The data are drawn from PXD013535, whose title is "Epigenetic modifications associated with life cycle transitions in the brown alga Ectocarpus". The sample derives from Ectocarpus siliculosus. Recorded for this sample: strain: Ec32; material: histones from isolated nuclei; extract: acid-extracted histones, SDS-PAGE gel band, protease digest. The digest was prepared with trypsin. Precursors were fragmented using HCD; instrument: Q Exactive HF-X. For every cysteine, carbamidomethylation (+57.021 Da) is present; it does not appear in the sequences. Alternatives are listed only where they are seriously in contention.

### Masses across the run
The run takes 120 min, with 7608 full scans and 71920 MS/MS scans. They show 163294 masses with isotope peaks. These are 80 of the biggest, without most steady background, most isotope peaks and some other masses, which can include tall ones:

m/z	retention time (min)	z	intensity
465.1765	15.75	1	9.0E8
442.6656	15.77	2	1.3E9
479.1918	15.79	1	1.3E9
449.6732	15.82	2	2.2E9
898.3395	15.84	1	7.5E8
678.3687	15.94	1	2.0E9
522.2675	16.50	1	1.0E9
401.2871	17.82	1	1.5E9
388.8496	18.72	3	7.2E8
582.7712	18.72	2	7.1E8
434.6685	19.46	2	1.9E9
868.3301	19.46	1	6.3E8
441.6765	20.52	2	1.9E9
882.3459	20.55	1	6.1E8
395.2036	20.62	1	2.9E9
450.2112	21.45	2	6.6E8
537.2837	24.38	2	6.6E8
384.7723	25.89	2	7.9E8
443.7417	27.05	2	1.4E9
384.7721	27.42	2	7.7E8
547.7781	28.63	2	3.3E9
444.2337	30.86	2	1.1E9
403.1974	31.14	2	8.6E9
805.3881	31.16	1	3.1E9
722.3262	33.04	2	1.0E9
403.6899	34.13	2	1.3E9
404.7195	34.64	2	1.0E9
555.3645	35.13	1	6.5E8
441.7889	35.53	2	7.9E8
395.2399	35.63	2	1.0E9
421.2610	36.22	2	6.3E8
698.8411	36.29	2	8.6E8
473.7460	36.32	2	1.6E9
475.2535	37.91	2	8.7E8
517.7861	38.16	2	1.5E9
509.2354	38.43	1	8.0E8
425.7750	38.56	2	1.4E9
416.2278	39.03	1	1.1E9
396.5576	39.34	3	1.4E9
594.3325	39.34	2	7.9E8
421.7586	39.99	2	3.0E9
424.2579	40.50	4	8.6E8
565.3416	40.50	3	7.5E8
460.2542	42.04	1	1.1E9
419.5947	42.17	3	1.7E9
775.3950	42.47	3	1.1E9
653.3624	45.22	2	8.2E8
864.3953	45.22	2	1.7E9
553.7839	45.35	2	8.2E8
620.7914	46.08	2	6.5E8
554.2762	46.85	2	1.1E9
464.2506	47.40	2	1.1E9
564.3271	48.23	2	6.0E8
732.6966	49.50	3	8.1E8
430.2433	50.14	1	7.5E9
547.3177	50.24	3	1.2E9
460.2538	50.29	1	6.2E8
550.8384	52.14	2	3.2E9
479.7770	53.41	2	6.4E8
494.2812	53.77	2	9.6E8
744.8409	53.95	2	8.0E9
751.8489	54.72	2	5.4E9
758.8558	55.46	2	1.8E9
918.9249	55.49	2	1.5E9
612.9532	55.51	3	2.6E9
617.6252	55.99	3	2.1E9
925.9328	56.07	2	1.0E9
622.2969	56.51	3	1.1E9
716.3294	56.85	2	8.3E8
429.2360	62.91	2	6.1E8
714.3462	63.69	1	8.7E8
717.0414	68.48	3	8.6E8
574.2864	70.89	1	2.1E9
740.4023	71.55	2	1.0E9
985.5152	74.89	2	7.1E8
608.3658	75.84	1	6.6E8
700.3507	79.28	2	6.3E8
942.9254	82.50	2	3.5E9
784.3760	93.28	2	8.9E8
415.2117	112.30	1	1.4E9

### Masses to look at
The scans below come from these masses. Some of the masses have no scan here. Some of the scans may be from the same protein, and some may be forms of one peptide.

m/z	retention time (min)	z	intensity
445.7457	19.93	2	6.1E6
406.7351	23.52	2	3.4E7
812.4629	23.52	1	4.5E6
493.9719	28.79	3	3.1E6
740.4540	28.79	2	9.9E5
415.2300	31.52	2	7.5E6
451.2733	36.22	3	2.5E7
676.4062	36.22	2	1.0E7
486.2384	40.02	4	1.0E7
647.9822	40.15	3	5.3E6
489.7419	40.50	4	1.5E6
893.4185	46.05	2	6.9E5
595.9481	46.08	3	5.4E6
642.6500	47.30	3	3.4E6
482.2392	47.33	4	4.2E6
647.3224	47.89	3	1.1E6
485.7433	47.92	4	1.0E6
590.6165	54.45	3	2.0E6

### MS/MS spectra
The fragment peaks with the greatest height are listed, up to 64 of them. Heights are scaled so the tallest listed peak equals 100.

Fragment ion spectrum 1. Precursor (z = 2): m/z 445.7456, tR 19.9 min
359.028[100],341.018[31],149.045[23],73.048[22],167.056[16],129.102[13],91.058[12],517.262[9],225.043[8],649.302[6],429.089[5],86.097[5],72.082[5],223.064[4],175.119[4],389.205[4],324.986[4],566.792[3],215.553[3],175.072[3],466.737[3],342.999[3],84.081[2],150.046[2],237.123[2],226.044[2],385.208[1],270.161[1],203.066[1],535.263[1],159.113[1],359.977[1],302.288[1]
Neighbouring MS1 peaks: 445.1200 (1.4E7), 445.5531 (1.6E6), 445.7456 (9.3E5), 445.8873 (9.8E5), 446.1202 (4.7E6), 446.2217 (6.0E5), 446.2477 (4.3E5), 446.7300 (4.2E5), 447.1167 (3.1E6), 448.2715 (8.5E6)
What each peak is: 175.119 y1; 535.263 y4; 649.302 y5; 389.205 y6^2+; 517.262 y4-H2O; 84.081 K-NH3 immonium; 86.097 L/I immonium
ID: IKNSSWR [highly likely, 85%]

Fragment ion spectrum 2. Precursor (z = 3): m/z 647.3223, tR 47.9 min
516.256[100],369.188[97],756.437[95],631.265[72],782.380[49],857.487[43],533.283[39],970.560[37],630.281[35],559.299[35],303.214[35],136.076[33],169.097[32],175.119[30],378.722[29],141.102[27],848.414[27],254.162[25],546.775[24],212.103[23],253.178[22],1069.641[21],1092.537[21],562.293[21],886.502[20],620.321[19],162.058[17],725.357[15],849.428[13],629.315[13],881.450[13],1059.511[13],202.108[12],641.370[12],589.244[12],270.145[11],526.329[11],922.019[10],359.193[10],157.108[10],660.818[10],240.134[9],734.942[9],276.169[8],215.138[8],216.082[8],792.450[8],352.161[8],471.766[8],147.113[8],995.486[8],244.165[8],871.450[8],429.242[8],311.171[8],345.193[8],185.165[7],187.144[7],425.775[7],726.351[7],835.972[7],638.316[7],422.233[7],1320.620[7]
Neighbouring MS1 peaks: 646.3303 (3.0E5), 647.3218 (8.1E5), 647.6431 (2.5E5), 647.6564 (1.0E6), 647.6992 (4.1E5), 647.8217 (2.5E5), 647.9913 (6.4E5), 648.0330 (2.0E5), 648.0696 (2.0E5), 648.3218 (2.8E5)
What each peak is: 175.119 y1; 303.214 y2; 562.293 y5; 725.357 y6; 782.380 y7; 881.450 y8; 995.486 y9; 1092.537 y10; 546.775 y10^2+; 1320.620 y12; 660.818 y12^2+; 620.321 b5; 359.193 b6^2+; 848.414 b7; 1059.511 b9; 157.108 y1-H2O; 311.171 int. PNV; 136.076 Y immonium
ID: FK(+14.02)GCLPMPNVGYGSDKR [almost certain, 99%]

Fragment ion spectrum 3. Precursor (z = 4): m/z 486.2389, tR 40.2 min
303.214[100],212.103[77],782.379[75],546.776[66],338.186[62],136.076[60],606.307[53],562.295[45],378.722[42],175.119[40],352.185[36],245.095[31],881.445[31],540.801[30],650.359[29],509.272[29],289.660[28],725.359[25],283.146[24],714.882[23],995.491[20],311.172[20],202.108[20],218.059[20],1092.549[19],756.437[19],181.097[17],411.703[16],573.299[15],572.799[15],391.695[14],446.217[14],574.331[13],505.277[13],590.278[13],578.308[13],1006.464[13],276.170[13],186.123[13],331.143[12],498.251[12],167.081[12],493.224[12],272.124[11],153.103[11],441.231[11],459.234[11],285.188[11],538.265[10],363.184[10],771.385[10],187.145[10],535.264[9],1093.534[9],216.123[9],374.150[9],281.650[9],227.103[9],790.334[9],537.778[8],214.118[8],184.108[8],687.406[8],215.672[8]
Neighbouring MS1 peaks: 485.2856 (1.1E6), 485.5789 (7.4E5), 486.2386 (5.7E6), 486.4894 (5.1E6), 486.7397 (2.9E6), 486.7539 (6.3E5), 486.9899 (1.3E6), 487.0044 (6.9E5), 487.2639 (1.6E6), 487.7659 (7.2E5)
Compared with scan 2, the neutral mass is about 1.98 Da heavier. Shared peaks include scan 2's y2, y5, y6, y7, y8, y9, y10 and y10^2+.
What each peak is: 175.119 y1; 303.214 y2; 505.277 y4; 562.295 y5; 281.650 y5^2+; 725.359 y6; 363.184 y6^2+; 782.379 y7; 391.695 y7^2+; 881.445 y8; 441.231 y8^2+; 995.491 y9; 498.251 y9^2+; 1092.549 y10; 546.776 y10^2+; 446.217 y12^3+; 276.170 b2; 493.224 b4; 606.307 b5; 352.185 b6^2+; 538.265 y10-NH3^2+; 184.108 int. PN-CO; 186.123 int. KG; 212.103 int. PN; 214.118 int. NV; 218.059 int. GC; 245.095 int. PM(+15.99); 311.172 int. PNV; 331.143 int. GCL; 136.076 Y immonium
ID: FKGCLPM(+15.99)PNVGYGSDKR [almost certain, 99%]

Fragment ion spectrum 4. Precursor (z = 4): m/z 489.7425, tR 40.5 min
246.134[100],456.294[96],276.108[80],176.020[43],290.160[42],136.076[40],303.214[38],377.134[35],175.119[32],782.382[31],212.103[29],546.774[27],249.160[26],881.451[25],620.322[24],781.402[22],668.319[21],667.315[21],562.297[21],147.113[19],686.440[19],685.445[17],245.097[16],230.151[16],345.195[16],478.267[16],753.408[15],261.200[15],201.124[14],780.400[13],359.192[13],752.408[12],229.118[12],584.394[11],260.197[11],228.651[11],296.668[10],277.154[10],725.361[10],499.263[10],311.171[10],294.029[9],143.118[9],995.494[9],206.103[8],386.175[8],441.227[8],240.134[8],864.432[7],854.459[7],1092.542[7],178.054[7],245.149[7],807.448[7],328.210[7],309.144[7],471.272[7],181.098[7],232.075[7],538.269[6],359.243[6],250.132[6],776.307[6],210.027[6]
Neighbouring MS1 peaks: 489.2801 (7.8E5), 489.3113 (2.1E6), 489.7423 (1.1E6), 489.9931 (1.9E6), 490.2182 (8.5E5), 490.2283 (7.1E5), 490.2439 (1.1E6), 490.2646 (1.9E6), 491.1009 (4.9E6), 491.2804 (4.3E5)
Relative to scan 3, the neutral mass is about 14.01 Da heavier. Recurring here: scan 3's y5, y6, y7, y8, y8^2+, y9, y10 and y10^2+. Shifted by that mass, divided by the ion's charge: that scan's b5 to 620.322, b6^2+ to 359.192.
What each peak is: 175.119 y1; 303.214 y2; 562.297 y5; 725.361 y6; 782.382 y7; 881.451 y8; 441.227 y8^2+; 995.494 y9; 1092.542 y10; 546.774 y10^2+; 620.322 b5; 359.192 b6^2+; 864.432 y8-NH3; 538.269 y10-NH3^2+; 311.171 int. PNV; 136.076 Y immonium
ID: FK(+14.02)GCLPM(+15.99)PNVGYGSDKR [almost certain, 99%]

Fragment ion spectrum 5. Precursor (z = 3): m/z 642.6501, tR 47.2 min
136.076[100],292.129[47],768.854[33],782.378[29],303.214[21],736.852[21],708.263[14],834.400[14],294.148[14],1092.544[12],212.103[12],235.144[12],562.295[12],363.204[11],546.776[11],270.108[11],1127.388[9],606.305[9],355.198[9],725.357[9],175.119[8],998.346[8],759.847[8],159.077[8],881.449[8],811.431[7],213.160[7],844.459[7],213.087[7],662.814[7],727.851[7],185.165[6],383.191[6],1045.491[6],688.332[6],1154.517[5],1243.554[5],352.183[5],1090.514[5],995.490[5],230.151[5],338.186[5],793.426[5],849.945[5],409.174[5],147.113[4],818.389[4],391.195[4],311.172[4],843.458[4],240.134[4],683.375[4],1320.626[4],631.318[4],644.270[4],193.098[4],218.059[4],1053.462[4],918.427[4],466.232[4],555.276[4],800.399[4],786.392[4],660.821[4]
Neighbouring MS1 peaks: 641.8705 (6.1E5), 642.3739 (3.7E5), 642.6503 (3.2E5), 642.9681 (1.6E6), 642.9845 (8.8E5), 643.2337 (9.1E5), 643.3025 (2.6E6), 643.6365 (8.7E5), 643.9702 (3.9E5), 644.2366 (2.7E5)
Relative to scan 2, this peptide measures about 14.02 Da lighter. Recurring here: scan 2's y6, y7, y8, y9, y10, y10^2+, y12 and y12^2+. Shifted by that mass, divided by the ion's charge: scan 2's b5 to 606.305, b6^2+ to 352.183, b7 to 834.400, b9 to 1045.491.
What each peak is: 175.119 y1; 303.214 y2; 562.295 y5; 725.357 y6; 782.378 y7; 881.449 y8; 995.490 y9; 1092.544 y10; 546.776 y10^2+; 1320.626 y12; 660.821 y12^2+; 606.305 b5; 352.183 b6^2+; 834.400 b7; 466.232 b8^2+; 1045.491 b9; 212.103 int. PN; 218.059 int. GC; 311.172 int. PNV; 136.076 Y immonium
ID: FKGCLPMPNVGYGSDKR [almost certain, 99%]

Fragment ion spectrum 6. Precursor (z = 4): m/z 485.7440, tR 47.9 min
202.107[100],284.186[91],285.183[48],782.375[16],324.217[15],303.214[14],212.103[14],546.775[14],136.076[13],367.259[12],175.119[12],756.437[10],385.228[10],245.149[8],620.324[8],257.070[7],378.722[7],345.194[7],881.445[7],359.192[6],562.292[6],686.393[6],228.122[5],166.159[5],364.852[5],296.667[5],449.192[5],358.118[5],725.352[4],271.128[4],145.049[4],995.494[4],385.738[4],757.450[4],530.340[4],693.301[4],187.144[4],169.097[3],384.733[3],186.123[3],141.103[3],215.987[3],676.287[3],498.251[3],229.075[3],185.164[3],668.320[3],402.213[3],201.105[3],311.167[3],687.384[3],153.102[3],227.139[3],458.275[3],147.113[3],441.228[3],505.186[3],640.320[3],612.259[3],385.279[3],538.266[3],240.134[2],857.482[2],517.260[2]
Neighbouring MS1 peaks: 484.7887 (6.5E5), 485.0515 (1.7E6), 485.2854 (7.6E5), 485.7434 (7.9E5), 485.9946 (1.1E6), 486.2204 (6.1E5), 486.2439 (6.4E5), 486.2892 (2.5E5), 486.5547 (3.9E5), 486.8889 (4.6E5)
The same neutral mass as scan 2, at another charge and at about the same time. The peaks in common include that scan's y1, y2, y5, y6, y7, y8, y9 and y10^2+.
What each peak is: 175.119 y1; 303.214 y2; 169.097 y4^3+; 562.292 y5; 725.352 y6; 782.375 y7; 881.445 y8; 441.228 y8^2+; 995.494 y9; 498.251 y9^2+; 546.775 y10^2+; 364.852 y10^3+; 620.324 b5; 359.192 b6^2+; 538.266 y10-NH3^2+; 136.076 Y immonium
ID: FK(+14.02)GCLPMPNVGYGSDKR [almost certain, 99%]

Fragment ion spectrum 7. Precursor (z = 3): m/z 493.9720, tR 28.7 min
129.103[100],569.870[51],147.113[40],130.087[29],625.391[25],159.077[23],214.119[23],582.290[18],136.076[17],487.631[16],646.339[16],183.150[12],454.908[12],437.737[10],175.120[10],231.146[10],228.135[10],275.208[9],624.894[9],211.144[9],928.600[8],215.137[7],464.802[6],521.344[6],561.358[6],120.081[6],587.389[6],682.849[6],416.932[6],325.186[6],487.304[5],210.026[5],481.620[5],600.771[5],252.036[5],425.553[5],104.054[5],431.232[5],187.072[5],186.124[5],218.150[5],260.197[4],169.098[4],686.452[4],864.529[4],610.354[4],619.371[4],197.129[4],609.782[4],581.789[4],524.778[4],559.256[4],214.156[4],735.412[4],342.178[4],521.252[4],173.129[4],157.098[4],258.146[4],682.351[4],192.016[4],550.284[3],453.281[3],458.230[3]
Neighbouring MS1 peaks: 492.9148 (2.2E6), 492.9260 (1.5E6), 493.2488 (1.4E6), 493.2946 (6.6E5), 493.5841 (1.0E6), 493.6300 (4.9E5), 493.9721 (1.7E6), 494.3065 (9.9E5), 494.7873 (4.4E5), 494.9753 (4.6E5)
What each peak is: 147.113 y1; 275.208 y2; 587.389 y5; 686.452 y6; 928.600 y8; 464.802 y8^2+; 521.344 y9^2+; 569.870 y10^2+; 214.119 b3; 342.178 b4; 129.103 y1-H2O; 130.087 y1-NH3; 561.358 y10-NH3^2+; 625.391 y11-NH3^2+; 186.124 a3; 325.186 int. VQP; 453.281 int. PLNK
ID: GGVQPLNKVNVVKK [almost certain, 99%]

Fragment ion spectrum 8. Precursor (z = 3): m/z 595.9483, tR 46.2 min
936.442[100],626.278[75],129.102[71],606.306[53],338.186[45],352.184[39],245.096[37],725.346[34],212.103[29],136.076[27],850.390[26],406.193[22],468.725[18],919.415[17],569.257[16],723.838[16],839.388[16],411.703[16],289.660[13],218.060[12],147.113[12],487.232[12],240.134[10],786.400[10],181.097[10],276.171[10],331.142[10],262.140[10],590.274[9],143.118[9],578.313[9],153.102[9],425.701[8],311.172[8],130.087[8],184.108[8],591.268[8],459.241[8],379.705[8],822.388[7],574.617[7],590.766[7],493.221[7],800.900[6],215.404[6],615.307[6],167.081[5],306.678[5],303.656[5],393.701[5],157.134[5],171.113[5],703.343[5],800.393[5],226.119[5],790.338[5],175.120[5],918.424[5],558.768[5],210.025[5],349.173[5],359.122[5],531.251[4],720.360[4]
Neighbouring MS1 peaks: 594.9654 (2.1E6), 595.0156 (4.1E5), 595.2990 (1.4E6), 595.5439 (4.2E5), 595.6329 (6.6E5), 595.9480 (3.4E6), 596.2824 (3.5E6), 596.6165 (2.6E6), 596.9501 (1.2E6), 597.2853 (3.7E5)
Compared with scan 3, the neutral mass is about 156.10 Da lighter. Recurring here: that scan's b2, b4, b5 and b6^2+. Shifted by that mass: that scan's y2 to 147.113 (y1 here), y4 to 349.173 (y3 here), y5 to 406.193 (y4 here), y6 to 569.257 (y5 here), y7 to 626.278 (y6 here).
What each peak is: 147.113 y1; 262.140 y2; 349.173 y3; 406.193 y4; 569.257 y5; 626.278 y6; 725.346 y7; 839.388 y8; 936.442 y9; 468.725 y9^2+; 590.766 y11^2+; 276.171 b2; 493.221 b4; 606.306 b5; 303.656 b5^2+; 352.184 b6^2+; 850.390 b7; 425.701 b7^2+; 531.251 b9^2+; 129.102 y1-H2O; 130.087 y1-NH3; 918.424 y9-H2O; 919.415 y9-NH3; 558.768 y11-CH4SO^2+; 786.400 b7-CH4SO; 578.313 a5; 574.617 parent-CH4SO^3+; 590.274 parent-NH3^3+; 184.108 int. PN-CO; 212.103 int. PN; 218.060 int. GC; 245.096 int. PM(+15.99); 311.172 int. PNV; 331.142 int. GCL; 459.241 int. KGCL; 136.076 Y immonium; 591.268 y11^2+ M+1
ID: FKGCLPM(+15.99)PNVGYGSDK [almost certain, 99%]

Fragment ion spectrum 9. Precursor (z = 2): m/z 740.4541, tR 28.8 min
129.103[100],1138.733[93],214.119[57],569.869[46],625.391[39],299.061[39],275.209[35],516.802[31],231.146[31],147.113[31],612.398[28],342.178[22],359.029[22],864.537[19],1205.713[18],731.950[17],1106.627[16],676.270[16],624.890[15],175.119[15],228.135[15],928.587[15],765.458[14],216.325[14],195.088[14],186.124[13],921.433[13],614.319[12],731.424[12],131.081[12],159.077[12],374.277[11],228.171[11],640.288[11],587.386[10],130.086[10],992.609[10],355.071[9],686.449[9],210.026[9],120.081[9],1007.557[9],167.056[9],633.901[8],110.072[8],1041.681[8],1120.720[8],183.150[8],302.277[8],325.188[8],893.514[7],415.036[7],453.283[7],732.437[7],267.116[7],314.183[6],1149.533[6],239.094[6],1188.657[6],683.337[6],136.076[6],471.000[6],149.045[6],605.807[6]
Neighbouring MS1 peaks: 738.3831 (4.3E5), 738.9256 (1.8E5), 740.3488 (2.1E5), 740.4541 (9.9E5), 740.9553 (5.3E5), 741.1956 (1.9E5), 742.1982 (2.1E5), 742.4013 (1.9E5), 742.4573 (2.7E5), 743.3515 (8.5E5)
The same neutral mass as scan 7, in a different charge state and at about the same time. Shared peaks include that scan's b3, b4, y1, y2, y5, y6, y8 and y10^2+.
What each peak is: 147.113 y1; 275.209 y2; 374.277 y3; 587.386 y5; 686.449 y6; 928.587 y8; 1041.681 y9; 1138.733 y10; 569.869 y10^2+; 633.901 y11^2+; 214.119 b3; 342.178 b4; 893.514 b9; 1007.557 b10; 1106.627 b11; 1205.713 b12; 129.103 y1-H2O; 130.086 y1-NH3; 625.391 y11-NH3^2+; 1188.657 b12-NH3; 186.124 a3; 314.183 a4; 731.950 parent-NH3^2+; 228.135 int. VQ; 228.171 int. KV; 325.188 int. VQP; 453.283 int. PLNK
ID: GGVQPLNKVNVVKK [almost certain, 99%]

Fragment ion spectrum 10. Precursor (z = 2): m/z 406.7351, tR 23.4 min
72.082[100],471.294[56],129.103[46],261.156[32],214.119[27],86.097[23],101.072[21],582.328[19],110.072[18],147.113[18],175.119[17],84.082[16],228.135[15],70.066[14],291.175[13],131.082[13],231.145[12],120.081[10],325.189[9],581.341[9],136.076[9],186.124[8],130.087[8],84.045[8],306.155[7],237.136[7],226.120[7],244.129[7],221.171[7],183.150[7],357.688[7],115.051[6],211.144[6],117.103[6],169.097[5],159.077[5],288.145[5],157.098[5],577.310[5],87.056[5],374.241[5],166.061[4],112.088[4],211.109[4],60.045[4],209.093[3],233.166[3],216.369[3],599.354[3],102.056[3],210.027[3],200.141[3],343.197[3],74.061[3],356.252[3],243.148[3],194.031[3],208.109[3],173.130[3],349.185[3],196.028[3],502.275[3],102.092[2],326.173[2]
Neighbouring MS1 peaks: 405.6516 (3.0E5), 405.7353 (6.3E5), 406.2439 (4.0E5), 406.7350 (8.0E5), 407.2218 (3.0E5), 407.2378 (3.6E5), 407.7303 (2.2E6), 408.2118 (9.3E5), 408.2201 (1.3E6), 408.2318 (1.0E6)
Compared with scan 9, this peptide measures about 667.44 Da lighter. Shared peaks include scan 9's b3 and y1. Moved by the same mass: scan 9's y8 to 261.156 (y2 here), y9 to 374.241 (y3 here), y10 to 471.294 (y4 here).
What each peak is: 147.113 y1; 261.156 y2; 374.241 y3; 471.294 y4; 599.354 y5; 115.051 b2; 214.119 b3; 129.103 y1-H2O; 130.087 y1-NH3; 243.148 y2-H2O; 244.129 y2-NH3; 582.328 y5-NH3; 87.056 a2; 186.124 a3; 157.098 int. GV; 183.150 int. PL-CO; 200.141 int. VQ-CO; 211.144 int. PL; 226.120 int. QP; 228.135 int. VQ; 325.189 int. VQP; 70.066 P immonium; 72.082 V immonium; 84.045 Q-NH3 immonium; 84.082 K-NH3 immonium; 86.097 L/I immonium; 101.072 Q immonium
ID: GGVQPLNK [almost certain, 99%]

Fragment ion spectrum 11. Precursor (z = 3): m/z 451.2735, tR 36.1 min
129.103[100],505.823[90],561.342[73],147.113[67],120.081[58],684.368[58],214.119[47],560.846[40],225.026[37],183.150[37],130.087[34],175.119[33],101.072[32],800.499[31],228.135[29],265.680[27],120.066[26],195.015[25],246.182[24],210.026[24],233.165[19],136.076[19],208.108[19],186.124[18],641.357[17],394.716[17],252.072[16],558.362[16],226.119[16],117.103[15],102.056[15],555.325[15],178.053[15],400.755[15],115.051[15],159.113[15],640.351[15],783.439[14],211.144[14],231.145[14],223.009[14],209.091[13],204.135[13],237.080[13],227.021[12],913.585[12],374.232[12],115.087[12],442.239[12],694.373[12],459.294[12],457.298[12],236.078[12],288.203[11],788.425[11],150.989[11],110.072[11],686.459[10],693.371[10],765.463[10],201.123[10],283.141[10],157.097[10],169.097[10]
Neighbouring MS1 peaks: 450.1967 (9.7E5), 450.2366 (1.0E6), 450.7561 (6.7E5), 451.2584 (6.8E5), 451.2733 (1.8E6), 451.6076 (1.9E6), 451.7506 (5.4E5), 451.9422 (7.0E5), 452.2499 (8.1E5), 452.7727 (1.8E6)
Relative to scan 9, the neutral mass is about 128.09 Da lighter. Shared peaks include that scan's b3 and y1. Moved by the same mass: that scan's y3 to 246.182 (y2 here), y5 to 459.294 (y4 here), y6 to 558.362 (y5 here), y8 to 800.499 (y7 here), y9 to 913.585 (y8 here).
What each peak is: 147.113 y1; 246.182 y2; 459.294 y4; 558.362 y5; 686.459 y6; 800.499 y7; 400.755 y7^2+; 913.585 y8; 457.298 y8^2+; 505.823 y9^2+; 115.051 b2; 214.119 b3; 129.103 y1-H2O; 130.087 y1-NH3; 561.342 y10-NH3^2+; 186.124 a3; 101.072 Q immonium
ID: GGVQPLNKVNVVK [almost certain, 99%]

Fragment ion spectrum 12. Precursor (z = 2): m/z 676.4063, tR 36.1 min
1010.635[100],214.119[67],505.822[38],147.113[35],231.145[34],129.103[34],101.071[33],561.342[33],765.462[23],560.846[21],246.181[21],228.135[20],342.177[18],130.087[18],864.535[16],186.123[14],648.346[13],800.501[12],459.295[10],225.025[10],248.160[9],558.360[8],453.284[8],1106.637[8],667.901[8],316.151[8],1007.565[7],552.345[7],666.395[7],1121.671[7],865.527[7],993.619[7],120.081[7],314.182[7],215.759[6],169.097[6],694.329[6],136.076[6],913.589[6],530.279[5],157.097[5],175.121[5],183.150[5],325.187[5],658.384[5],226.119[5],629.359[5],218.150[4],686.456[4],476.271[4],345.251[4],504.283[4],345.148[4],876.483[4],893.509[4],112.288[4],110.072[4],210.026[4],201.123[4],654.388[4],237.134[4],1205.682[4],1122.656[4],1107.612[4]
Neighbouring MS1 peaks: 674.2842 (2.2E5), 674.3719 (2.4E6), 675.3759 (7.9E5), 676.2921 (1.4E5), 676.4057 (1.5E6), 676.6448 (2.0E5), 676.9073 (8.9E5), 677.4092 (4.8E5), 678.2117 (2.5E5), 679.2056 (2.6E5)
Same neutral mass as scan 11, in a different charge state and at about the same time. Shared peaks include that scan's y1, y2, y4, y5, y6, y7, y8 and y9^2+.
What each peak is: 147.113 y1; 246.181 y2; 345.251 y3; 459.295 y4; 558.360 y5; 686.456 y6; 800.501 y7; 913.589 y8; 1010.635 y9; 505.822 y9^2+; 214.119 b3; 342.177 b4; 1007.565 b10; 504.283 b10^2+; 1106.637 b11; 129.103 y1-H2O; 130.087 y1-NH3; 993.619 y9-NH3; 1121.671 y10-NH3; 561.342 y10-NH3^2+; 648.346 b7-H2O; 876.483 b9-NH3; 186.123 a3; 314.182 a4; 667.901 parent-NH3^2+; 157.097 int. GV; 226.119 int. QP; 228.135 int. VQ; 325.187 int. VQP; 453.284 int. PLNK; 666.395 int. PLNKVN; 101.071 Q immonium
ID: GGVQPLNKVNVVK [almost certain, 99%]

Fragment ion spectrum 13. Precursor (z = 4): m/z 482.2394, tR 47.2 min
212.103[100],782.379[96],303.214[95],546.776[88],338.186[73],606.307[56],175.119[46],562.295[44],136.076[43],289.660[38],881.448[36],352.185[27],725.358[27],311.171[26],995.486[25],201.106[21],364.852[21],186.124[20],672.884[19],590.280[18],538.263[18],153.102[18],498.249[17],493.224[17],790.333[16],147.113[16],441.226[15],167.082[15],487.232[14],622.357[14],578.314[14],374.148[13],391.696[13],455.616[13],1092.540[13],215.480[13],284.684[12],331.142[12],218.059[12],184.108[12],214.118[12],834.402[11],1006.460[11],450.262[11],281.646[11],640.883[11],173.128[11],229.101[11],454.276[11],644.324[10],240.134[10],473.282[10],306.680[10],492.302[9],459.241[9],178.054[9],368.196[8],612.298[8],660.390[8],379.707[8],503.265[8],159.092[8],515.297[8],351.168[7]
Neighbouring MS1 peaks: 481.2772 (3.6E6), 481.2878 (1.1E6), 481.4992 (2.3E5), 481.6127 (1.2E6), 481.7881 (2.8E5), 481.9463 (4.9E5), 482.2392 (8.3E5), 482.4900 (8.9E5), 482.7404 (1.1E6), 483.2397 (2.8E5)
The same neutral mass as scan 5, at another charge and at about the same time. Shared peaks include that scan's y2, y5, y6, y7, y8, y9, y10 and y10^2+.
What each peak is: 175.119 y1; 303.214 y2; 562.295 y5; 725.358 y6; 782.379 y7; 391.696 y7^2+; 881.448 y8; 441.226 y8^2+; 995.486 y9; 498.249 y9^2+; 1092.540 y10; 546.776 y10^2+; 364.852 y10^3+; 612.298 y11^2+; 493.224 b4; 606.307 b5; 352.185 b6^2+; 834.402 b7; 538.263 y10-NH3^2+; 578.314 a5; 184.108 int. PN-CO; 186.124 int. KG; 201.106 int. PM-CO; 212.103 int. PN; 214.118 int. NV; 218.059 int. GC; 229.101 int. PM; 311.171 int. PNV; 331.142 int. GCL; 368.196 int. PNVG; 459.241 int. KGCL; 136.076 Y immonium
ID: FKGCLPMPNVGYGSDKR [almost certain, 99%]

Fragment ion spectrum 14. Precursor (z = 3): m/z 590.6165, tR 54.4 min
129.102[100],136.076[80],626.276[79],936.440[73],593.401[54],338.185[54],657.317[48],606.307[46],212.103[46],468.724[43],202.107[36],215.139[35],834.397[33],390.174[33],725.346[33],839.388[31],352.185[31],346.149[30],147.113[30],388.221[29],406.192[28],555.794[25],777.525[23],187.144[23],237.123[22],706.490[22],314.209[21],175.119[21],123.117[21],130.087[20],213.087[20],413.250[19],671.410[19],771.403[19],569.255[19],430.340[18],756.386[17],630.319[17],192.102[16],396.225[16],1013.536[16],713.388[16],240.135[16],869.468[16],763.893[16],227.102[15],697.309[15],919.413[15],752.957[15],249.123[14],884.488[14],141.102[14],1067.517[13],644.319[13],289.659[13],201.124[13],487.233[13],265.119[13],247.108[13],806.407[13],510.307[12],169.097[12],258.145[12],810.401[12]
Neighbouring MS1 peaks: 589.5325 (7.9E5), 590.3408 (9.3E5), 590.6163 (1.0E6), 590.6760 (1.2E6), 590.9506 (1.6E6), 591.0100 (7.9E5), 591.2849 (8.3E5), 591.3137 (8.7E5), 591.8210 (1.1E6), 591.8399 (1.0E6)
Relative to scan 8, this peptide measures about 16.00 Da lighter. The peaks in common include that scan's y1, y4, y5, y6, y7, y8, y9 and y9^2+. Shifted by that mass: that scan's b7 to 834.397.
What each peak is: 147.113 y1; 406.192 y4; 569.255 y5; 626.276 y6; 725.346 y7; 839.388 y8; 936.440 y9; 468.724 y9^2+; 606.307 b5; 352.185 b6^2+; 834.397 b7; 129.102 y1-H2O; 130.087 y1-NH3; 919.413 y9-NH3; 806.407 a7; 136.076 Y immonium
ID: FKGCLPMPNVGYGSDK [almost certain, 99%]

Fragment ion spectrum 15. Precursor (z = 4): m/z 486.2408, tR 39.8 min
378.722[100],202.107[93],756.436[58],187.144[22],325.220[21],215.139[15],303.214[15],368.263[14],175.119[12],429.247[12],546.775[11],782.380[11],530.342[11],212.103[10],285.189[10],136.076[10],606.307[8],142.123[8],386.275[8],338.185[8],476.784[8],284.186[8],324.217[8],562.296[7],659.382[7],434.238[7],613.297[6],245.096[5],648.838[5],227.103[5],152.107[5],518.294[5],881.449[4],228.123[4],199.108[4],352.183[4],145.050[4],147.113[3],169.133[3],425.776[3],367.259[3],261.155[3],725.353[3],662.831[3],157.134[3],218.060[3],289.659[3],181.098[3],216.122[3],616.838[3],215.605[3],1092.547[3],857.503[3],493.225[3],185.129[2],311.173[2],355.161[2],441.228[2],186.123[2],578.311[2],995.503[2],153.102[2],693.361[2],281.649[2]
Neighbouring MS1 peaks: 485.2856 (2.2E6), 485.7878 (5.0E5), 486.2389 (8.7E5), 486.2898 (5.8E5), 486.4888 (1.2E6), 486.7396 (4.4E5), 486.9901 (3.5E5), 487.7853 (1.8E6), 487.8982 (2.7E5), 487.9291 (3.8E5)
The same precursor as scan 3 and at about the same time. Recurring here: scan 3's y5, y5^2+, y6, y7, y8, y8^2+, y10 and y10^2+.
What each peak is: 175.119 y1; 303.214 y2; 562.296 y5; 281.649 y5^2+; 725.353 y6; 782.380 y7; 881.449 y8; 441.228 y8^2+; 1092.547 y10; 546.775 y10^2+; 493.225 b4; 606.307 b5; 352.183 b6^2+; 578.311 a5; 136.076 Y immonium
ID: FKGCLPM(+15.99)PNVGYGSDKR [almost certain, 99%]

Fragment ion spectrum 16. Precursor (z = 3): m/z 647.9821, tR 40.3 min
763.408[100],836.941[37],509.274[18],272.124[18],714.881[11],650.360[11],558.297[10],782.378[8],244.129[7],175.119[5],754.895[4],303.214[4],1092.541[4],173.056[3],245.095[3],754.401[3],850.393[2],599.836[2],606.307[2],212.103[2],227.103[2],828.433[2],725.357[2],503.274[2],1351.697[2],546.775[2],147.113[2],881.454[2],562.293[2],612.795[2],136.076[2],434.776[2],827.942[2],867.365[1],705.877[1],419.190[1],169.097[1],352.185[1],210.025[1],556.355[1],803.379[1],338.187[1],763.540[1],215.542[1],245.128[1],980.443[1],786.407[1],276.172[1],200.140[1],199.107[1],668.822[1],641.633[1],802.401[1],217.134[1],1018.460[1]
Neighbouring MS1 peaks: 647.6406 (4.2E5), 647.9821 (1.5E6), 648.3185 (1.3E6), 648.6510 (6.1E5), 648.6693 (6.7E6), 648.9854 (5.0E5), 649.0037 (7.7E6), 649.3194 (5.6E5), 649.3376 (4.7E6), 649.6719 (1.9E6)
Same neutral mass as scan 3, in a different charge state and at about the same time. Recurring here: that scan's y1, y2, y5, y6, y7, y8, y10 and y10^2+.
What each peak is: 175.119 y1; 303.214 y2; 562.293 y5; 725.357 y6; 782.378 y7; 881.454 y8; 1092.541 y10; 546.775 y10^2+; 668.822 y12^2+; 276.172 b2; 606.307 b5; 352.185 b6^2+; 850.393 b7; 136.076 Y immonium
ID: FKGCLPM(+15.99)PNVGYGSDKR [highly likely, 90%]

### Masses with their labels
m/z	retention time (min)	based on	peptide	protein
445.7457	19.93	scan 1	IKNSSWR	Ribosomal protein L32 (D8LTG6)
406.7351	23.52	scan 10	GGVQPLNK	Ribosomal protein L32 (D8LTG6)
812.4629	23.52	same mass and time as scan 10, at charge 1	GGVQPLNK	Ribosomal protein L32 (D8LTG6)
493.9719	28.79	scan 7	GGVQPLNKVNVVKK	Ribosomal protein L32 (D8LTG6)
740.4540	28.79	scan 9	GGVQPLNKVNVVKK	Ribosomal protein L32 (D8LTG6)
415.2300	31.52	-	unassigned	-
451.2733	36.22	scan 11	GGVQPLNKVNVVK	Ribosomal protein L32 (D8LTG6)
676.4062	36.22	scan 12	GGVQPLNKVNVVK	Ribosomal protein L32 (D8LTG6)
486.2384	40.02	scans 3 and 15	FKGCLPM(+15.99)PNVGYGSDKR	Ribosomal protein L32 (D8LTG6)
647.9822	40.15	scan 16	FKGCLPM(+15.99)PNVGYGSDKR	Ribosomal protein L32 (D8LTG6)
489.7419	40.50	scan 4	FK(+14.02)GCLPM(+15.99)PNVGYGSDKR	Ribosomal protein L32 (D8LTG6)
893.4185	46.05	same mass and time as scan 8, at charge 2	FKGCLPM(+15.99)PNVGYGSDK	Ribosomal protein L32 (D8LTG6)
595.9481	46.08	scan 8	FKGCLPM(+15.99)PNVGYGSDK	Ribosomal protein L32 (D8LTG6)
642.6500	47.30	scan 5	FKGCLPMPNVGYGSDKR	Ribosomal protein L32 (D8LTG6)
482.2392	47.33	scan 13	FKGCLPMPNVGYGSDKR	Ribosomal protein L32 (D8LTG6)
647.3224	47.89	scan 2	FK(+14.02)GCLPMPNVGYGSDKR	Ribosomal protein L32 (D8LTG6)
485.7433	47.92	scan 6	FK(+14.02)GCLPMPNVGYGSDKR	Ribosomal protein L32 (D8LTG6)
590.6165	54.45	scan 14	FKGCLPMPNVGYGSDK	Ribosomal protein L32 (D8LTG6)

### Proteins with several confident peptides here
- Scans 1, 2, 3, 4, 5, 6, 7, 8, 9, 10, 11, 12, 13, 14, 15 and 16: 6 peptides of Ribosomal protein L32 (Esi_0082_0012, D8LTG6). These scans cover residues 2-15, 31-37 and 50-66 of its 136 residues.